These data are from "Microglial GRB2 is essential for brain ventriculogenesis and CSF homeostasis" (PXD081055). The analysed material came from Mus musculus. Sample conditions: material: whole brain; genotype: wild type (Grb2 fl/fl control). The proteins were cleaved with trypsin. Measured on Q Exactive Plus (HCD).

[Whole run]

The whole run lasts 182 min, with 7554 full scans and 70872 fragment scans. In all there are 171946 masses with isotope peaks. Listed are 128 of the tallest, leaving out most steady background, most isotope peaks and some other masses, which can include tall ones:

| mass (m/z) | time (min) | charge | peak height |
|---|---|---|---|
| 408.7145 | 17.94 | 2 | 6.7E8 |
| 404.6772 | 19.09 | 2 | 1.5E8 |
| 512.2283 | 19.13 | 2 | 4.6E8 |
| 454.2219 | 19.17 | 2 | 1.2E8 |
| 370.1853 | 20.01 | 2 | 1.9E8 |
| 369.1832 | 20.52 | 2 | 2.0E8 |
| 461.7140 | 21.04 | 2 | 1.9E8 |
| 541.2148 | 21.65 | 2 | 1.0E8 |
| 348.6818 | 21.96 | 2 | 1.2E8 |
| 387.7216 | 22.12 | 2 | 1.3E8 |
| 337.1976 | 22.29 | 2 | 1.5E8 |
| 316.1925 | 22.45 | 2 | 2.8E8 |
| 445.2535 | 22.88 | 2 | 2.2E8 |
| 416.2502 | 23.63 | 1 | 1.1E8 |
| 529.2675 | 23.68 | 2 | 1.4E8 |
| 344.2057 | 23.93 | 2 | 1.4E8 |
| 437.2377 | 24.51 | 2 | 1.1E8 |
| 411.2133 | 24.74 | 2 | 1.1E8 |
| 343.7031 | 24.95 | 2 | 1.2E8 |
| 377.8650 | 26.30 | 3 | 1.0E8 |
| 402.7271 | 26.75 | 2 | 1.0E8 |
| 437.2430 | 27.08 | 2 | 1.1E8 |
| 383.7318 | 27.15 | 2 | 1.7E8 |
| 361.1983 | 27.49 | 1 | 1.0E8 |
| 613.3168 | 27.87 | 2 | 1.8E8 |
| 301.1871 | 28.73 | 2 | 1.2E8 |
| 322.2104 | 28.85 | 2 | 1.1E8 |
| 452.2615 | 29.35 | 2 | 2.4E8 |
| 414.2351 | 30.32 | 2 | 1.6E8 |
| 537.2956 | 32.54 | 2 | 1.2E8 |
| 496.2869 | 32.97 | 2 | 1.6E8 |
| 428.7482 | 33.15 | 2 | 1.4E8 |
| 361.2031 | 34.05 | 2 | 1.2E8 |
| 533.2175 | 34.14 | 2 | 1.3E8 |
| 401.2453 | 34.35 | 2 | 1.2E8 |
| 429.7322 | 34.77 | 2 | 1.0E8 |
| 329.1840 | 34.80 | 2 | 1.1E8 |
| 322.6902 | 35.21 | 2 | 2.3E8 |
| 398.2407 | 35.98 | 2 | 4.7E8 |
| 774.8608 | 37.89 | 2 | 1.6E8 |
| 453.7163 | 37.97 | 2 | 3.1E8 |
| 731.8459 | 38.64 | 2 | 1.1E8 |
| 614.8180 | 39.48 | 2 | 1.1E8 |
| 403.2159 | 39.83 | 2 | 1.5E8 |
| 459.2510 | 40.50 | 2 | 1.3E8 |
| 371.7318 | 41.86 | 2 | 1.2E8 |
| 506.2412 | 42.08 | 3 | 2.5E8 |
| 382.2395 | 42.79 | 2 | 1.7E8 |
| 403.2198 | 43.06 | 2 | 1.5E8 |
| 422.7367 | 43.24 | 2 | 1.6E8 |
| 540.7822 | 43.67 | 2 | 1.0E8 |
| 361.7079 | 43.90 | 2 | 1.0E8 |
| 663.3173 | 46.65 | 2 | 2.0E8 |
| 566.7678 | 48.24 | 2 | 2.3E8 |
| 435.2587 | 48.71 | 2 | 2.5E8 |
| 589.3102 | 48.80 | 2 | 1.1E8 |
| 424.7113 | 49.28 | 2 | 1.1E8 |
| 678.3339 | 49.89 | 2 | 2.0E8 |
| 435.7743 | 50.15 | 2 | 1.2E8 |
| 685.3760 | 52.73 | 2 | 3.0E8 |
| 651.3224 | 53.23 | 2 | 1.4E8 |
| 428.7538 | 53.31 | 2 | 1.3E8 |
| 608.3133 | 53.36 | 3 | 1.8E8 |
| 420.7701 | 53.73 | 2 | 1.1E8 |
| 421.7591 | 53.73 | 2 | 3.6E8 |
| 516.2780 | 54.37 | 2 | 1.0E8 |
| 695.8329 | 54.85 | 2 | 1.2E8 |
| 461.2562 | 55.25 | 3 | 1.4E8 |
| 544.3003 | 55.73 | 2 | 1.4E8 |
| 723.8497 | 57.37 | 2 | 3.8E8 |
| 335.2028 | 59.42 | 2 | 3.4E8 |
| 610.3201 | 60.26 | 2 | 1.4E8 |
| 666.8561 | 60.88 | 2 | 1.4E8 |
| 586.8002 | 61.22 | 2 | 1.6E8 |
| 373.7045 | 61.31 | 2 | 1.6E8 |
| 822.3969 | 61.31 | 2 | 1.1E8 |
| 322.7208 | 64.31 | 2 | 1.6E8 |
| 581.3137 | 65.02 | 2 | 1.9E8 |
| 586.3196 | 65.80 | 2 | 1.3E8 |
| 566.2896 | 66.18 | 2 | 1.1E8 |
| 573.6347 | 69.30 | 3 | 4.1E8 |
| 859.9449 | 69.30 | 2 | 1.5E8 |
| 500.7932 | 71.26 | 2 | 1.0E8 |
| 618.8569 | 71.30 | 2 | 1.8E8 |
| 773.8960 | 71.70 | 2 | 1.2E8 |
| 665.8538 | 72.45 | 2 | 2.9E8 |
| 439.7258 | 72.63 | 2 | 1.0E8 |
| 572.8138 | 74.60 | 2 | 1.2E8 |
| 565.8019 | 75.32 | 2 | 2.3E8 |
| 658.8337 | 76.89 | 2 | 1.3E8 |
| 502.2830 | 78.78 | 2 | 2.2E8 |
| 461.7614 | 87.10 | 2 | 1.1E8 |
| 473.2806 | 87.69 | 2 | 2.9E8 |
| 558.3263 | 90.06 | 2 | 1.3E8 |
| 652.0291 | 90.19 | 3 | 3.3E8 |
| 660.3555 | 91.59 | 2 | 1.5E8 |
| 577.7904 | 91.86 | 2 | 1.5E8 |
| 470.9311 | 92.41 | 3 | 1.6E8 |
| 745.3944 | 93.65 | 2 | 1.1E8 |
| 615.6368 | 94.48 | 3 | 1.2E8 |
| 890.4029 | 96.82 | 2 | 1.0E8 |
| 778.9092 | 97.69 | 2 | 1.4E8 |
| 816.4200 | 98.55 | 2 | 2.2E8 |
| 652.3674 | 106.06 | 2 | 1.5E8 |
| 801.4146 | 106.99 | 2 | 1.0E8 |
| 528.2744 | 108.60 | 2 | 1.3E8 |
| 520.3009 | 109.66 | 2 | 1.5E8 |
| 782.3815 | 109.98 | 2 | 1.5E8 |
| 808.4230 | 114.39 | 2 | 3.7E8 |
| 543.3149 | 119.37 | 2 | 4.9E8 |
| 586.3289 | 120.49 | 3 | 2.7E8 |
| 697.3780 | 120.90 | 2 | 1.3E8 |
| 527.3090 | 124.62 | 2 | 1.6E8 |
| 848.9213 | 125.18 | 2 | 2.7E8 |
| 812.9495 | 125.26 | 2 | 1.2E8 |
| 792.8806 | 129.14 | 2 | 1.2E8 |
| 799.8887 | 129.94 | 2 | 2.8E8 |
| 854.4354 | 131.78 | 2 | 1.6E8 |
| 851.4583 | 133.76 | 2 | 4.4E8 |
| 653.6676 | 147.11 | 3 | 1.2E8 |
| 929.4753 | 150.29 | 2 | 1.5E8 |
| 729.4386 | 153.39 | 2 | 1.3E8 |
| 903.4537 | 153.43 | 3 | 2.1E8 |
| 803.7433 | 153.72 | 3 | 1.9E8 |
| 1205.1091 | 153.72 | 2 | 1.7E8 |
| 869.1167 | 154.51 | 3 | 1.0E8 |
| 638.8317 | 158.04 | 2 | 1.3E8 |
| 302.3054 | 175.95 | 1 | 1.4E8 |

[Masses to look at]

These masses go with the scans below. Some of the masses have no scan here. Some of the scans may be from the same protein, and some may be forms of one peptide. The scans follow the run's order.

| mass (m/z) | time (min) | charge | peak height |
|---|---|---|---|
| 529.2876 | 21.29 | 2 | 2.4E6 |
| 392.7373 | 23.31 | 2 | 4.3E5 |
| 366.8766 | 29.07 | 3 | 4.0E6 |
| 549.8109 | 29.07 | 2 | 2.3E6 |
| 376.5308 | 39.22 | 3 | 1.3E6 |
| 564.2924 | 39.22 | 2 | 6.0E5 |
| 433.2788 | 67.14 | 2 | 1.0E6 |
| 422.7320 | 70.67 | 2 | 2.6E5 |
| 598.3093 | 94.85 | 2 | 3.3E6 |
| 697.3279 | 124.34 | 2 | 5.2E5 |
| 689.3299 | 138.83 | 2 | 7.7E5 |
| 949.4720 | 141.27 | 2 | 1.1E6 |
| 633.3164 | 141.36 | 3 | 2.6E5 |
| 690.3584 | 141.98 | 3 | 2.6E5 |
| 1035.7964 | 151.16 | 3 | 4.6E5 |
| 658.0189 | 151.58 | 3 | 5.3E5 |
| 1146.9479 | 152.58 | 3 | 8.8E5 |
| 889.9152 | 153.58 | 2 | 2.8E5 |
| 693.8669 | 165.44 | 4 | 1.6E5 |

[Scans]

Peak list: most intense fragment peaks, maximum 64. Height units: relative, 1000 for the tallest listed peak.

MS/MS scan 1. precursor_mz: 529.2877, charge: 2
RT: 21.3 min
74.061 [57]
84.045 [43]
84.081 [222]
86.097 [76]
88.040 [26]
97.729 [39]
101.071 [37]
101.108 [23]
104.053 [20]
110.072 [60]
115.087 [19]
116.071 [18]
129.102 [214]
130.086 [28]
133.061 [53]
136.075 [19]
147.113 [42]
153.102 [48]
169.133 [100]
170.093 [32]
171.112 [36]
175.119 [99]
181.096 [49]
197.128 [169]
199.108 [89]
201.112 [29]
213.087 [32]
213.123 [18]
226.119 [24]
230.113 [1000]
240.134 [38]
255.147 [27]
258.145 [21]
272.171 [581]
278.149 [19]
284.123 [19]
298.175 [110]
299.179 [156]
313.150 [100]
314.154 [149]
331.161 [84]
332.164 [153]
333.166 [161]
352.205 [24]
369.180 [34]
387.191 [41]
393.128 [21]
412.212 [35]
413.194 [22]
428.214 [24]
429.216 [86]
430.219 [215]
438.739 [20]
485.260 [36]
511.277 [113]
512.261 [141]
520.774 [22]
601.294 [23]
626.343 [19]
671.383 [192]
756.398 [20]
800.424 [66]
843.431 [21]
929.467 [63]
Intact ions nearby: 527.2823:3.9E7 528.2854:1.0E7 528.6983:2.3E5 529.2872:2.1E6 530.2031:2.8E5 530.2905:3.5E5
Peak assignments:
175.119	y1
671.383	y7
800.424	y8
929.467	y9
258.145	b2
387.191	b3
240.134	b2-18
369.180	b3-18
101.108	a1
520.774	prec-17(2+)
74.061	imm(T)
84.045	imm(E-18)
84.081	imm(K-17)
86.097	imm(L/I)
Proposed sequence: KEEPGGLATR [90%]

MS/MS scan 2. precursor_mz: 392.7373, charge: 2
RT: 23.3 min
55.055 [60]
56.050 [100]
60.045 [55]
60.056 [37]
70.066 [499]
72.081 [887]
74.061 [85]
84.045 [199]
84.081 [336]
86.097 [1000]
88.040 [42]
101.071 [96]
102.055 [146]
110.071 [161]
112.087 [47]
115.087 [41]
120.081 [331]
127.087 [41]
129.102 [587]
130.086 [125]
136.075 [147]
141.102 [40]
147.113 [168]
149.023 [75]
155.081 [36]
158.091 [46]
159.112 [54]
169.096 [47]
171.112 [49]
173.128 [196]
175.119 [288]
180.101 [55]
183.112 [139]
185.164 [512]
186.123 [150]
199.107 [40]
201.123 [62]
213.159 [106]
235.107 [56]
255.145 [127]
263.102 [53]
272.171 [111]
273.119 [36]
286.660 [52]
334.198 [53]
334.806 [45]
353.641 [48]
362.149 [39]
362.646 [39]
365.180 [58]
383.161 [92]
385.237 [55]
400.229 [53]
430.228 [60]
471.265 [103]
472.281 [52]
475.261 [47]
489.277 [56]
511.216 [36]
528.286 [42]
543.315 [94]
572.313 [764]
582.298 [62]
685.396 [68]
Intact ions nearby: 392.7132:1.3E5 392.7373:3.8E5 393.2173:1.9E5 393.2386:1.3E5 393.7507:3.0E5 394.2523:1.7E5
Peak assignments:
175.119	y1
475.261	y4
572.313	y5
286.660	y5(2+)
685.396	y6
213.159	b2
158.091	y1-17
334.198	y6-18(2+)
185.164	a2
186.123	GK internal
70.066	imm(P)
72.081	imm(V)
84.081	imm(K-17)
86.097	imm(L/I)
88.040	imm(D)
112.087	imm(R-17)
Proposed sequence: VLPDGKR [85%]; else other [15%]

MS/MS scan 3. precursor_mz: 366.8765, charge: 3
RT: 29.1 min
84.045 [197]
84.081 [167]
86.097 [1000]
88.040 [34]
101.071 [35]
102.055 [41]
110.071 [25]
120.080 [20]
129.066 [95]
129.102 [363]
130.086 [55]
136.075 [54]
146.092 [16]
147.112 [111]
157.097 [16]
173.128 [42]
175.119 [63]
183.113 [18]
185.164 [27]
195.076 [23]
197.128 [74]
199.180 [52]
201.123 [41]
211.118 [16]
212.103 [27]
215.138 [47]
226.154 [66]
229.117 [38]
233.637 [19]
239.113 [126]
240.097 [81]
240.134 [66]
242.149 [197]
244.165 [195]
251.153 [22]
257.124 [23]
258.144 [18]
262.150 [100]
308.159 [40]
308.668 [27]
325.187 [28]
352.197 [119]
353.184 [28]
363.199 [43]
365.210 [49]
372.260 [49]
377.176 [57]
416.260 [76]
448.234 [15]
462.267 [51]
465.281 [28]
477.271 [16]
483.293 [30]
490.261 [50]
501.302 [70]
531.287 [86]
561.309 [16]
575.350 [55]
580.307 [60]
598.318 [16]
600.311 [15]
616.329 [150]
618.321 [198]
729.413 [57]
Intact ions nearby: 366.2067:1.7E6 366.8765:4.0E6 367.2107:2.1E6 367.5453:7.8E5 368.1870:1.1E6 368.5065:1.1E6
Peak assignments:
147.112	y1
244.165	y2
372.260	y3
501.302	y4
251.153	y4(2+)
616.329	y5
308.668	y5(2+)
729.413	y6
365.210	y6(2+)
257.124	b2
483.293	b4
598.318	b5
129.102	y1-18
130.086	y1-17
226.154	y2-18
242.149	y4-18(2+)
477.271	y8-17(2+)
239.113	b2-18
240.097	b2-17
352.197	b3-18
353.184	b3-17
465.281	b4-18
580.307	b5-18
101.071	a1
201.123	LD-28 internal
229.117	LD internal
240.134	EK-18 internal
258.144	EK internal
84.045	imm(E-18)
84.081	imm(K-17)
86.097	imm(L/I)
88.040	imm(D)
102.055	imm(E)
Proposed sequence: QQILDEKPK [99%]

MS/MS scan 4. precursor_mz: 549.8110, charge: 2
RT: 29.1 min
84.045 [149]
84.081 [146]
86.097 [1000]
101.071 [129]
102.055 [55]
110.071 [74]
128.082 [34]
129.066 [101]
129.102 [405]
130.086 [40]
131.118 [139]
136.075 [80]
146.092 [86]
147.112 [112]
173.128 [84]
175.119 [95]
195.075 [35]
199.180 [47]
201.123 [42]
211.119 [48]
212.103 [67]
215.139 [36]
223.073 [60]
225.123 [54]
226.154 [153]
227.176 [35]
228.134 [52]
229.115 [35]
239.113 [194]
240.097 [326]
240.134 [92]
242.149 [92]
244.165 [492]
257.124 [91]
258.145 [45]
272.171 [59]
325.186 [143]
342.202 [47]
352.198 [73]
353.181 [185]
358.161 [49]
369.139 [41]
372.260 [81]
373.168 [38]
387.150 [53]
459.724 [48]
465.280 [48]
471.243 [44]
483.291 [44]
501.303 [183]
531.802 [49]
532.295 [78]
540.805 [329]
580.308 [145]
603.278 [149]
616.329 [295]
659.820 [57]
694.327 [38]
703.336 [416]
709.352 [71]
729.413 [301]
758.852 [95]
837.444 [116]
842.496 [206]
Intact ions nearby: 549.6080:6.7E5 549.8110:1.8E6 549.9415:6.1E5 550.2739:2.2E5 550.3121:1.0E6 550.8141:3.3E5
The same neutral mass as scan 3, in a different charge state and at about the same time. Shared peaks include that scan's b2, b4, y1, y2, y3, y4, y5 and y6.
Peak assignments:
147.112	y1
244.165	y2
372.260	y3
501.303	y4
616.329	y5
729.413	y6
842.496	y7
257.124	b2
483.291	b4
129.102	y1-18
130.086	y1-17
226.154	y2-18
242.149	y4-18(2+)
239.113	b2-18
240.097	b2-17
352.198	b3-18
353.181	b3-17
465.280	b4-18
580.308	b5-18
709.352	b6-18
837.444	b7-18
101.071	a1
540.805	prec-18(2+)
199.180	IL-28 internal
227.176	IL internal
240.134	EK-18 internal
258.145	EK internal
342.202	ILD internal
358.161	LDE internal
373.168	DEK internal
471.243	ILDE internal
84.045	imm(E-18)
84.081	imm(K-17)
86.097	imm(L/I)
102.055	imm(E)
Proposed sequence: QQILDEKPK [99%]

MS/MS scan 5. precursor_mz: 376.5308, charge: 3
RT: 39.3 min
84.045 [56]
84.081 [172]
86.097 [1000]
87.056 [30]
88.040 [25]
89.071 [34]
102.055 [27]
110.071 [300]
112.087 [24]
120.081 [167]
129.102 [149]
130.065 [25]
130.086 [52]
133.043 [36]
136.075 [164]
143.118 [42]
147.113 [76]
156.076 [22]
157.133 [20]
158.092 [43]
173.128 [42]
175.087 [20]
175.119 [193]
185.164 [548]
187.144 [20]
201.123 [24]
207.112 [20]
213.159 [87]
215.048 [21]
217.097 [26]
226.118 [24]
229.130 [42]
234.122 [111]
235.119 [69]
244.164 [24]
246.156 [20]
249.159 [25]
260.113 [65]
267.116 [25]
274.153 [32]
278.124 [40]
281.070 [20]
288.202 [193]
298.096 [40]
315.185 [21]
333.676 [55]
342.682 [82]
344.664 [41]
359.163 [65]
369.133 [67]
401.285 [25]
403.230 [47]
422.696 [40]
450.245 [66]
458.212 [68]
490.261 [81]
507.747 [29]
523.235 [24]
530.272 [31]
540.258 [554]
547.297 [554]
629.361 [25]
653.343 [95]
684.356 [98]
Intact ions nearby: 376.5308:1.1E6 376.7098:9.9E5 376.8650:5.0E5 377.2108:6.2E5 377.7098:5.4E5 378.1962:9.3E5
Peak assignments:
175.119	y1
450.245	y4
547.297	y5
274.153	y5(2+)
684.356	y6
342.682	y6(2+)
422.696	y7(2+)
458.212	y8(2+)
507.747	y9(2+)
213.159	b2
158.092	y1-17
530.272	y5-17
185.164	a2
226.118	PGA internal
235.119	HP internal
298.096	C[+57.0215]H internal
369.133	AC[+57.0215]H internal
86.097	imm(L/I)
110.071	imm(H)
112.087	imm(R-17)
120.081	imm(F)
133.043	imm(C(cam))
Proposed sequence: LVAC[+57.0215]HPGAFR [98%]

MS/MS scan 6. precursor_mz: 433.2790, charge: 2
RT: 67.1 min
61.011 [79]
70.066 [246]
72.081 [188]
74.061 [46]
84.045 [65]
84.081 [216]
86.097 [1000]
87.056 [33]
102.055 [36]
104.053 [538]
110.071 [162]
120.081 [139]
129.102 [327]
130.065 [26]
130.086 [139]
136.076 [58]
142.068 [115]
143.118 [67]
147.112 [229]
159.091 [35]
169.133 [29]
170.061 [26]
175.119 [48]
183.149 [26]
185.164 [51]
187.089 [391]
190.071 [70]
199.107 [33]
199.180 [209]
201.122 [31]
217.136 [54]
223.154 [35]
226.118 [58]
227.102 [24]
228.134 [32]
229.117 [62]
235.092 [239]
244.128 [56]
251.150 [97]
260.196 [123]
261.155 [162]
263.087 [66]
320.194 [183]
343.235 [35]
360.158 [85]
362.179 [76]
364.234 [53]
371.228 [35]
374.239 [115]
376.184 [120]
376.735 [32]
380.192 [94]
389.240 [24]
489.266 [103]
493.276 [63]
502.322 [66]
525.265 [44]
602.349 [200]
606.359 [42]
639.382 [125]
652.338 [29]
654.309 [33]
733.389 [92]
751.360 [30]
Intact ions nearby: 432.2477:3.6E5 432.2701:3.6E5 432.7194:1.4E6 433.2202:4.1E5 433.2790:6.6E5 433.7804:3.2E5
Peak assignments:
147.112	y1
260.196	y2
389.240	y3
502.322	y4
639.382	y5
320.194	y5(2+)
376.735	y6(2+)
364.234	b3
606.359	b5
129.102	y1-18
130.086	y1-17
371.228	y3-18
199.180	a2
362.179	HLE-18 internal
380.192	HLE internal
493.276	IHLE internal
84.045	imm(E-18)
84.081	imm(K-17)
86.097	imm(L/I)
102.055	imm(E)
110.071	imm(H)
Proposed sequence: LIHLEIK [90%]
Likely interfering peptide: MMLDLNK/2 at m/z 432.72, with y2 261.155, b2 263.087, y3 374.239, y4 489.266, y5 602.349, y6 733.389

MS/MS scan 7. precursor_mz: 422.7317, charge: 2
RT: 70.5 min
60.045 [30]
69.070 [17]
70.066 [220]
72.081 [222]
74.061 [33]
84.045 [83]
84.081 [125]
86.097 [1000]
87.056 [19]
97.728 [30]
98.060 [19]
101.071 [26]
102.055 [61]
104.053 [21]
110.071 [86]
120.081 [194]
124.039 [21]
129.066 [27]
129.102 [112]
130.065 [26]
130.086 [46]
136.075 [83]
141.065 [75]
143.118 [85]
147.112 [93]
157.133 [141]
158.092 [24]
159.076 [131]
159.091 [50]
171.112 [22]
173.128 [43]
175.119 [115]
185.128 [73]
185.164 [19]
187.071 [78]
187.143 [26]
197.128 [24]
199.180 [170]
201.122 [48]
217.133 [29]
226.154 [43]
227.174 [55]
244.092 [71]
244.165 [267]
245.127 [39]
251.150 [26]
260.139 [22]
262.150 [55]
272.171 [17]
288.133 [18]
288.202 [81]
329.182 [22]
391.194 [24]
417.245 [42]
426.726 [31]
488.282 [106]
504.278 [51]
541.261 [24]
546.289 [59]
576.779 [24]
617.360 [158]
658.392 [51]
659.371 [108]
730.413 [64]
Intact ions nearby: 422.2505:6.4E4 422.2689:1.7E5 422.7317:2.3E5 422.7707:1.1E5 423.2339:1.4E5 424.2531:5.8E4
Peak assignments:
147.112	y1
244.165	y2
488.282	y4
658.392	y6
187.071	b2
244.092	b3
129.102	y1-18
130.086	y1-17
226.154	y2-18
159.076	a2
143.118	GL-28 internal
171.112	GL internal
217.133	PF-28 internal
245.127	PF internal
70.066	imm(P)
84.045	imm(E-18)
84.081	imm(K-17)
86.097	imm(L/I)
102.055	imm(E)
120.081	imm(F)
Proposed sequence: GEGLPFPK [99%]

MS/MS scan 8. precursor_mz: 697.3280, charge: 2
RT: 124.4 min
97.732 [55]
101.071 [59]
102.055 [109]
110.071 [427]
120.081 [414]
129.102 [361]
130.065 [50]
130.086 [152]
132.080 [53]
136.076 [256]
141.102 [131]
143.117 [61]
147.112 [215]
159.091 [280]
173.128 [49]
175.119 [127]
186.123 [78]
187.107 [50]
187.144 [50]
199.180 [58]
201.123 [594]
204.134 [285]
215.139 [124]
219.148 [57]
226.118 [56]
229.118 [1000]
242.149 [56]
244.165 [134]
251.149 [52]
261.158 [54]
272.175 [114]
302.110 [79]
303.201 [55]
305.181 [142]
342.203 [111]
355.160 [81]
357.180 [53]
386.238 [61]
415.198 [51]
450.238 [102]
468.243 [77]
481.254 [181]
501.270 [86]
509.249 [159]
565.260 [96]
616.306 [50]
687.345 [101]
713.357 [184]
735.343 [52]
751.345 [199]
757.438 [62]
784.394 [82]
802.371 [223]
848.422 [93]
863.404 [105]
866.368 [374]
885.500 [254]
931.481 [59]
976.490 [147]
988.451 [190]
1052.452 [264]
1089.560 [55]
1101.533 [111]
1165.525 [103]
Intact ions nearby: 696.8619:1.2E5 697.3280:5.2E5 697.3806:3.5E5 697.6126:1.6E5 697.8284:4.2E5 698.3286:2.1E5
Peak assignments:
147.112	y1
204.134	y2
303.201	y3
450.238	y4
565.260	y5
751.345	y6
866.368	y7
1052.452	y8
1165.525	y9
229.118	b2
342.203	b3
129.102	y1-18
130.086	y1-17
186.123	y2-18
187.107	y2-17
386.238	y4-64
687.345	y6-64
802.371	y7-64
988.451	y8-64
1101.533	y9-64
201.123	a2
415.198	LWD internal
102.055	imm(E)
159.091	imm(W)
Proposed sequence: VELWDWDM[+15.9949]VGK [99%]

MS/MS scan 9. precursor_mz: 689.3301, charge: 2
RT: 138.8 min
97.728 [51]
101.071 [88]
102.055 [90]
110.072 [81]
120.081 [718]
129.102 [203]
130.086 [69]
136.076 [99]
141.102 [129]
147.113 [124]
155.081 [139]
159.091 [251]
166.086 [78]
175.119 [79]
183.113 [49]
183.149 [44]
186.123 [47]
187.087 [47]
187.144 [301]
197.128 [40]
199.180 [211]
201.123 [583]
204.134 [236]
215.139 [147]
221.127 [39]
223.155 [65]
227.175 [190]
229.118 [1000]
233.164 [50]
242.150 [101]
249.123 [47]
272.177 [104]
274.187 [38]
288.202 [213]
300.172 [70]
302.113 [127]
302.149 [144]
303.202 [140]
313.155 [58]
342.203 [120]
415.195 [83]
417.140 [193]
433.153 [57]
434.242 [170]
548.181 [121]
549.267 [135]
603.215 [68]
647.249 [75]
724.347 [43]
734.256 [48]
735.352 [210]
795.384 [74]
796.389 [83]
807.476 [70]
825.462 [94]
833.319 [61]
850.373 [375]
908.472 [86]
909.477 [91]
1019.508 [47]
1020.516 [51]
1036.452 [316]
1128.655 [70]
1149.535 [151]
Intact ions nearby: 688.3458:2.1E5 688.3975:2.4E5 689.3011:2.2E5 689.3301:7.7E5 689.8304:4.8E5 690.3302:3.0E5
Compared with scan 8, this peptide measures about 16.00 Da lighter. Shared peaks include that scan's b2, b3, y1, y2 and y3. Moved by the same mass: scan 8's y4 to 434.242, y5 to 549.267, y6 to 735.352, y7 to 850.373, y8 to 1036.452.
Peak assignments:
147.113	y1
204.134	y2
303.202	y3
434.242	y4
549.267	y5
735.352	y6
850.373	y7
1036.452	y8
1149.535	y9
229.118	b2
342.203	b3
129.102	y1-18
130.086	y1-17
186.123	y2-18
201.123	a2
272.177	LW-28 internal
300.172	LW internal
302.113	WD internal
415.195	LWD internal
417.140	DWD internal
433.153	WDM internal
548.181	DWDM internal
603.215	WDWD internal
102.055	imm(E)
159.091	imm(W)
Proposed sequence: VELWDWDMVGK [99%]

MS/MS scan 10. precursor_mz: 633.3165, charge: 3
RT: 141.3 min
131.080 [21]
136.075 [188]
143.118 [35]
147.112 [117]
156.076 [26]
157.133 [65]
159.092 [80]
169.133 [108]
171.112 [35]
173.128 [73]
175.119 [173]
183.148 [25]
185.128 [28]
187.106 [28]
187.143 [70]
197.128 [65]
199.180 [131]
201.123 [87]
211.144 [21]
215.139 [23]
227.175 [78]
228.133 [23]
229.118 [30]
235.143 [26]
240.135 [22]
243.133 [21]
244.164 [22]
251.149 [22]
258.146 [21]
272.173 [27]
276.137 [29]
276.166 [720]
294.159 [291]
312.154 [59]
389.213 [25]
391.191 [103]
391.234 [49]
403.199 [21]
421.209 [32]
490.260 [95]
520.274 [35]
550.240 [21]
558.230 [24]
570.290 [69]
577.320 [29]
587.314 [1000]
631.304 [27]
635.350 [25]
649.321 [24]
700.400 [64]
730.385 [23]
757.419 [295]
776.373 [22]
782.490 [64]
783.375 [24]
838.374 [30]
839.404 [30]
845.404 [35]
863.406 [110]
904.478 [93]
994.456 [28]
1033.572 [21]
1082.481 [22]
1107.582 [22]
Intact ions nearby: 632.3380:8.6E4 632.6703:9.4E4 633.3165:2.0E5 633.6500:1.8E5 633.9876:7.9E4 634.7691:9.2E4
Peak assignments:
175.119	y1
276.166	y2
391.191	y3
490.260	y4
587.314	y5
294.159	y5(2+)
700.400	y6
757.419	y7
904.478	y8
258.146	b3
421.209	b4
520.274	b5
649.321	b6
863.406	b8
994.456	b9
570.290	y5-17
240.135	b3-18
403.199	b4-18
631.304	b6-18
730.385	b7-18
845.404	b8-18
143.118	GL-28 internal
169.133	PV-28 internal
171.112	GL internal
183.148	LP-28 internal
197.128	PV internal
201.123	VE-28 internal
211.144	LP internal
229.118	VE internal
312.154	PVD internal
136.075	imm(Y)
Proposed sequence: VGTYVEVDMFGLPVDTR [99%]

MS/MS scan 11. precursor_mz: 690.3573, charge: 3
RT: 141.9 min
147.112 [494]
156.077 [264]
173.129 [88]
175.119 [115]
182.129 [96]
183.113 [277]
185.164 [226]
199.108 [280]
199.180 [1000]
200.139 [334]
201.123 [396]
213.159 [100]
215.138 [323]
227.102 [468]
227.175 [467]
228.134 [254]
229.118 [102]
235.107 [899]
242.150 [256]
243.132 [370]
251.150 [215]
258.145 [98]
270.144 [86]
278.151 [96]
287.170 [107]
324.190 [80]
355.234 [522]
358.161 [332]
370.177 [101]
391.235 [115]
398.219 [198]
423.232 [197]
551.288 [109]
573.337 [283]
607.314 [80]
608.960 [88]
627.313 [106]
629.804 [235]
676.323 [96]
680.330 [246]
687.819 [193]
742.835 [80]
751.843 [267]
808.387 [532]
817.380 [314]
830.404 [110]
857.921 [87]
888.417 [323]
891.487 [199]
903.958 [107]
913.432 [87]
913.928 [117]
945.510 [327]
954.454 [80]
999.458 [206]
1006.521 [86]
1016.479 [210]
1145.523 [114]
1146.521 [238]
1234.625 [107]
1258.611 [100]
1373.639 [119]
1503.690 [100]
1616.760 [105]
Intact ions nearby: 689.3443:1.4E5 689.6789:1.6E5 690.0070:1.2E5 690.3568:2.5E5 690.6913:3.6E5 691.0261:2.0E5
Peak assignments:
147.112	y1
551.288	y4
680.330	y5
817.380	y6
888.417	y7
1016.479	y8
1145.523	y9
1258.611	y10
629.804	y10(2+)
1373.639	y11
751.843	y12(2+)
808.387	y13(2+)
857.921	y14(2+)
227.175	b2
355.234	b3
258.145	y2-17
999.458	y8-17
742.835	y12-18(2+)
913.432	y15-17(2+)
199.180	a2
358.161	LED internal
913.928	y15-17(2+)+i
Proposed sequence: LLQVLEDLEQAHEEFQK [99%]

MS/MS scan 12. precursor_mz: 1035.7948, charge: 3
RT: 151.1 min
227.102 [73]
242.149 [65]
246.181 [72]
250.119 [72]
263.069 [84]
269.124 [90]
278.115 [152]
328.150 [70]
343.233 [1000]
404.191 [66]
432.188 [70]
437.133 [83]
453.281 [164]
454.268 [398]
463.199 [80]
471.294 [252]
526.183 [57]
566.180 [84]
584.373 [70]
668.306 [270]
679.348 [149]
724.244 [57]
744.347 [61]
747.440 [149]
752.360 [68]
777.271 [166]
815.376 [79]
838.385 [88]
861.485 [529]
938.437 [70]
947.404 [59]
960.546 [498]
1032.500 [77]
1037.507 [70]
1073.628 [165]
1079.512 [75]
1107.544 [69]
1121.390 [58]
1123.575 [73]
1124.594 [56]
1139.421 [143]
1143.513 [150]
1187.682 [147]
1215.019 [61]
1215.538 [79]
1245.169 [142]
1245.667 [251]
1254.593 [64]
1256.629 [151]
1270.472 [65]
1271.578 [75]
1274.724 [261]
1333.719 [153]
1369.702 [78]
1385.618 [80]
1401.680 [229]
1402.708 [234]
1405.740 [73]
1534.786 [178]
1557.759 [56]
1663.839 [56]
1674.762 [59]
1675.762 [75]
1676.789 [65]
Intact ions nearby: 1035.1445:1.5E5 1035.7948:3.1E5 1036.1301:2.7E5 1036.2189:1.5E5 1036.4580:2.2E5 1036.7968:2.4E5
Peak assignments:
246.181	y2
343.233	y3
471.294	y4
584.373	y5
747.440	y6
861.485	y7
960.546	y8
1073.628	y9
1187.682	y10
1274.724	y11
1405.740	y12
1534.786	y13
1663.839	y14
437.133	b4
566.180	b5
724.244	b7
1139.421	b12
1270.472	b13
453.281	y4-18
454.268	y4-17
777.271	b8-18
1121.390	b12-18
242.149	IQ internal
250.119	NY-28 internal
263.069	M[+15.9949]D internal
278.115	NY internal
Proposed sequence: SSM[+15.9949]DEGTAGSEAMATEEMSNLVNYIQPVK [99%]

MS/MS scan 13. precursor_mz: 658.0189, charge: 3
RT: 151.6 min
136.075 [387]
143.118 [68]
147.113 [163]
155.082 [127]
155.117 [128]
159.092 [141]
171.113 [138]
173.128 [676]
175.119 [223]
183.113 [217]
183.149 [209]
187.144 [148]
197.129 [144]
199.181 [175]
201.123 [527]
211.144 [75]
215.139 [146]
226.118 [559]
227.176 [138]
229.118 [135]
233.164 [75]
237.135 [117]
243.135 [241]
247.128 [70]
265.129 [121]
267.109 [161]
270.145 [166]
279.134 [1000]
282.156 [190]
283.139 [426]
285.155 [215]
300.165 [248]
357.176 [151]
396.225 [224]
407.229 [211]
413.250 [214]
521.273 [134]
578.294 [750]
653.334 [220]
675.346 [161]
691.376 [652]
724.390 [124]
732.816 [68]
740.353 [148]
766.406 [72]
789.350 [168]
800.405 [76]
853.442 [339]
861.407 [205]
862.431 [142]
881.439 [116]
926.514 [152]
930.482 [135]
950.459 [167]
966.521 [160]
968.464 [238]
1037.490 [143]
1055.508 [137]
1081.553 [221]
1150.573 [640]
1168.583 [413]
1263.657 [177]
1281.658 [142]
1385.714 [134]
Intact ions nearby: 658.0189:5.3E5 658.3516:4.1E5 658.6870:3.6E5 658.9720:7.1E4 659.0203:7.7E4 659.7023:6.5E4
Peak assignments:
279.134	y2
407.229	y3
521.273	y4
578.294	y5
691.376	y6
1385.714	y12
201.123	b2
853.442	b8
966.521	b9
1081.553	b10
1168.583	b11
1281.658	b12
183.113	b2-18
270.145	b3-18
357.176	b4-18
1150.573	b11-18
1263.657	b12-18
173.128	a2
143.118	LG-28 internal
171.113	LG internal
199.181	IL-28 internal
215.139	EI-28 internal
227.176	IL internal
229.118	ID internal
237.135	VH internal
243.135	EI internal
267.109	HE internal
285.155	LGN internal
300.165	GNK internal
413.250	LGNK internal
136.075	imm(Y)
Proposed sequence: LSSSIVHEIDSILGNKPY [99%]

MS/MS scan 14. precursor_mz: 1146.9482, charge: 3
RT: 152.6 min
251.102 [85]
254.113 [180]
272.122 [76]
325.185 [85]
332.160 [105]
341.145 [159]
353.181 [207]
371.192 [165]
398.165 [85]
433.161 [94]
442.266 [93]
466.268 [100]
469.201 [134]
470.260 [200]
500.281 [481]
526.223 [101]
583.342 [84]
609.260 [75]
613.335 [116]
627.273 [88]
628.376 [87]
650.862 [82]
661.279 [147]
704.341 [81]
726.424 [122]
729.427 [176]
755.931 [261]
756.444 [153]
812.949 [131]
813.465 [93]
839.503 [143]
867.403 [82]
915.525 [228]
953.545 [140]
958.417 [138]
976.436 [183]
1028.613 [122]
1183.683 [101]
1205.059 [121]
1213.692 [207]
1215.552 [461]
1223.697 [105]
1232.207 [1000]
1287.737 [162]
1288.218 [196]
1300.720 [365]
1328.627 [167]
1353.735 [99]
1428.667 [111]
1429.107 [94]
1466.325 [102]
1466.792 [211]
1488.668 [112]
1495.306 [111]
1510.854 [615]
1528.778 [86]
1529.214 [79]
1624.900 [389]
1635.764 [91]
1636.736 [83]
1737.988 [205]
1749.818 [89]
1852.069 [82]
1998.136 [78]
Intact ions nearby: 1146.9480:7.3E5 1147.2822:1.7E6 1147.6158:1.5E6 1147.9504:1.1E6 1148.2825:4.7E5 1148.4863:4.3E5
Peak assignments:
500.281	y4
628.376	y5
729.427	y6
915.525	y8
1028.613	y9
1213.692	y11
1300.720	y12
650.862	y12(2+)
1510.854	y14
755.931	y14(2+)
1624.900	y15
812.949	y15(2+)
1737.988	y16
1998.136	y18
1183.683	y22(2+)
1232.207	y23(2+)
1353.735	y25(2+)
251.102	b2
976.436	b10
1328.627	b14
1223.697	y23-17(2+)
332.160	b3-18
958.417	b10-18
325.185	INP internal
341.145	DQP internal
353.181	PPTG internal
466.268	PPTGI internal
469.201	PGADQ internal
613.335	PPTGIF internal
Proposed sequence: YSVTGPGADQPPTGIFIINPISGQLSVTKPLDR [99%]
Likely interfering peptide: SPSVVISDDEPGYDLDLFC[+57.0215]IPNHYAEDLEK/3 at m/z 1146.53, with b3 272.122, b4 371.192, b5 470.260, b6 583.342, y6 704.341, y7 867.403, y12 1488.668

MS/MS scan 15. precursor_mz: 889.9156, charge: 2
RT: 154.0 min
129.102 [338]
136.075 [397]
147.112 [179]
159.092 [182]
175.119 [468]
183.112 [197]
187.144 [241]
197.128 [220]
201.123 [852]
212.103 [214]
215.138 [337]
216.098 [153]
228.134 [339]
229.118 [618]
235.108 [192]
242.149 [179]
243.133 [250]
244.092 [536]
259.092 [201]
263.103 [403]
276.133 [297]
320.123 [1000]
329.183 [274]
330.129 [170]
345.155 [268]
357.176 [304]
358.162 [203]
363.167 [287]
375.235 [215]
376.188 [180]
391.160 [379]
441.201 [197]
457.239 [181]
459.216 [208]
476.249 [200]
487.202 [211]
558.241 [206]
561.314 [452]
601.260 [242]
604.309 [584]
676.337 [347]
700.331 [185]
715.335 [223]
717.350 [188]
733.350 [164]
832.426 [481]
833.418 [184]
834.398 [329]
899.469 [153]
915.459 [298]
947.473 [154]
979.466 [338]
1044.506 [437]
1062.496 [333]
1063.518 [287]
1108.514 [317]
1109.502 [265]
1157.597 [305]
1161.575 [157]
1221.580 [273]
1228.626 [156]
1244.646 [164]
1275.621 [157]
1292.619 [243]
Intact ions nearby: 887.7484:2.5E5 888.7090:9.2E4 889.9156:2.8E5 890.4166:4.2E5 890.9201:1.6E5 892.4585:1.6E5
Peak assignments:
175.119	y1
375.235	y3
561.314	y4
676.337	y5
832.426	y7
979.466	y8
1108.514	y9
1221.580	y10
1292.619	y11
229.118	b2
358.162	b3
487.202	b4
558.241	b5
1044.506	y9-64
1157.597	y10-64
1228.626	y11-64
201.123	a2
330.129	EEA internal
159.092	imm(W)
Proposed sequence: DLEEALEM[+15.9949]GVDWSLR [99%]

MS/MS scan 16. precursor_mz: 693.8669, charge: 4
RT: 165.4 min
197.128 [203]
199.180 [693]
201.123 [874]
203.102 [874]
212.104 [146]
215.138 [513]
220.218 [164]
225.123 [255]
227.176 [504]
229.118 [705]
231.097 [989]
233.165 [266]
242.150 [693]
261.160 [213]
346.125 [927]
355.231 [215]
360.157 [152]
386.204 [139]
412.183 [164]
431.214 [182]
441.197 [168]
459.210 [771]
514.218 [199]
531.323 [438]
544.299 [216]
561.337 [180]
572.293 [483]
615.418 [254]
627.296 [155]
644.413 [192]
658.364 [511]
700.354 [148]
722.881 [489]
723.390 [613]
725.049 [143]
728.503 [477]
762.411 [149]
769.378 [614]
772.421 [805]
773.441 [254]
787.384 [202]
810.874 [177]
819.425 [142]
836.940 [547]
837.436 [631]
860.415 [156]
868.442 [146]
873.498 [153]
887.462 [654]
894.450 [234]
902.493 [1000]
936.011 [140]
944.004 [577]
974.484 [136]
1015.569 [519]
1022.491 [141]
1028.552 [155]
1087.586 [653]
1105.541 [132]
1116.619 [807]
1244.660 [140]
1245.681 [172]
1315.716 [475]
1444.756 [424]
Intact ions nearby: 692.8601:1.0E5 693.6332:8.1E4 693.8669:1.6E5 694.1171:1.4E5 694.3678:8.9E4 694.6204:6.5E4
Peak assignments:
531.323	y4
644.413	y5
773.441	y6
902.493	y7
1015.569	y8
1116.619	y9
1244.660	y10
1315.716	y11
658.364	y11(2+)
1444.756	y12
722.881	y12(2+)
772.421	y13(2+)
836.940	y14(2+)
887.462	y15(2+)
944.004	y16(2+)
231.097	b2
346.125	b3
459.210	b4
572.293	b5
700.354	b6
787.384	b7
386.204	y3-17
1028.552	y18-17(2+)
441.197	b4-18
769.378	b7-18
868.442	b8-18
203.102	a2
431.214	a4
544.299	a5
197.128	LT-18 internal
199.180	LI-28 internal
201.123	DL-28 internal
215.138	LT internal
227.176	LI internal
229.118	DL internal
242.150	IQ internal
355.231	LIQ internal
837.436	y14(2+)+i
Proposed sequence: TEDLIQSVLTEVEAQTIEELKQQK [99%]

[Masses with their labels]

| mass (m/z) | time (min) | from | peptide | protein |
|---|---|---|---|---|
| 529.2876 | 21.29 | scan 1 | KEEPGGLATR | Rasal1 |
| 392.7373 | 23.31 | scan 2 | VLPDGKR | Aamp |
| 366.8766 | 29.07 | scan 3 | QQILDEKPK | Plcb1 |
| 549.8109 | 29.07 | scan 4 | QQILDEKPK | Plcb1 |
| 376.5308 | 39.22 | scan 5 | LVAC[+57.0215]HPGAFR | Rasal1 |
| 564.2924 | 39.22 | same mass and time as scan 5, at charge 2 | LVAC[+57.0215]HPGAFR | Rasal1 |
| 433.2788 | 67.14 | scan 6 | LIHLEIK | - |
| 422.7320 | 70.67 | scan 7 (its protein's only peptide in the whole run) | GEGLPFPK | Dnajb5 (rests on one peptide) |
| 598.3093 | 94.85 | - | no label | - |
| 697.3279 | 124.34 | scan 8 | VELWDWDM[+15.9949]VGK | Rasal1 |
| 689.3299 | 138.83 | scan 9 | VELWDWDMVGK | Rasal1 |
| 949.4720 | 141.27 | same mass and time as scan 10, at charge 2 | VGTYVEVDMFGLPVDTR | Plcb1 |
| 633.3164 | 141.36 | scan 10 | VGTYVEVDMFGLPVDTR | Plcb1 |
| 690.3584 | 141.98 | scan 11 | LLQVLEDLEQAHEEFQK | Rasal1 |
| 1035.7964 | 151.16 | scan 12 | SSM[+15.9949]DEGTAGSEAMATEEMSNLVNYIQPVK | Plcb1 |
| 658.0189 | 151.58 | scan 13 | LSSSIVHEIDSILGNKPY | Kcnab2 |
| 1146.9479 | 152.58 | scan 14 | YSVTGPGADQPPTGIFIINPISGQLSVTKPLDR | Cdh2 |
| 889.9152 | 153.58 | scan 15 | DLEEALEM[+15.9949]GVDWSLR | Rtcb |
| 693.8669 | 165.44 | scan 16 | TEDLIQSVLTEVEAQTIEELKQQK | Plcb1 |

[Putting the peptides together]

- Scans 1, 5, 8, 9 and 11: 4 peptides of RasGAP-activating-like protein 1 (Rasal1, Q9Z268). These scans cover residues 198-208, 576-585, 678-687 and 781-797 of its 799 residues.
- Scans 3, 4, 10, 12 and 16: 4 peptides of 1-phosphatidylinositol 4,5-bisphosphate phosphodiesterase beta-1 (Plcb1, Q9Z1B3). These scans cover residues 523-551, 693-709, 894-917 and 1133-1141 of its 1216 residues.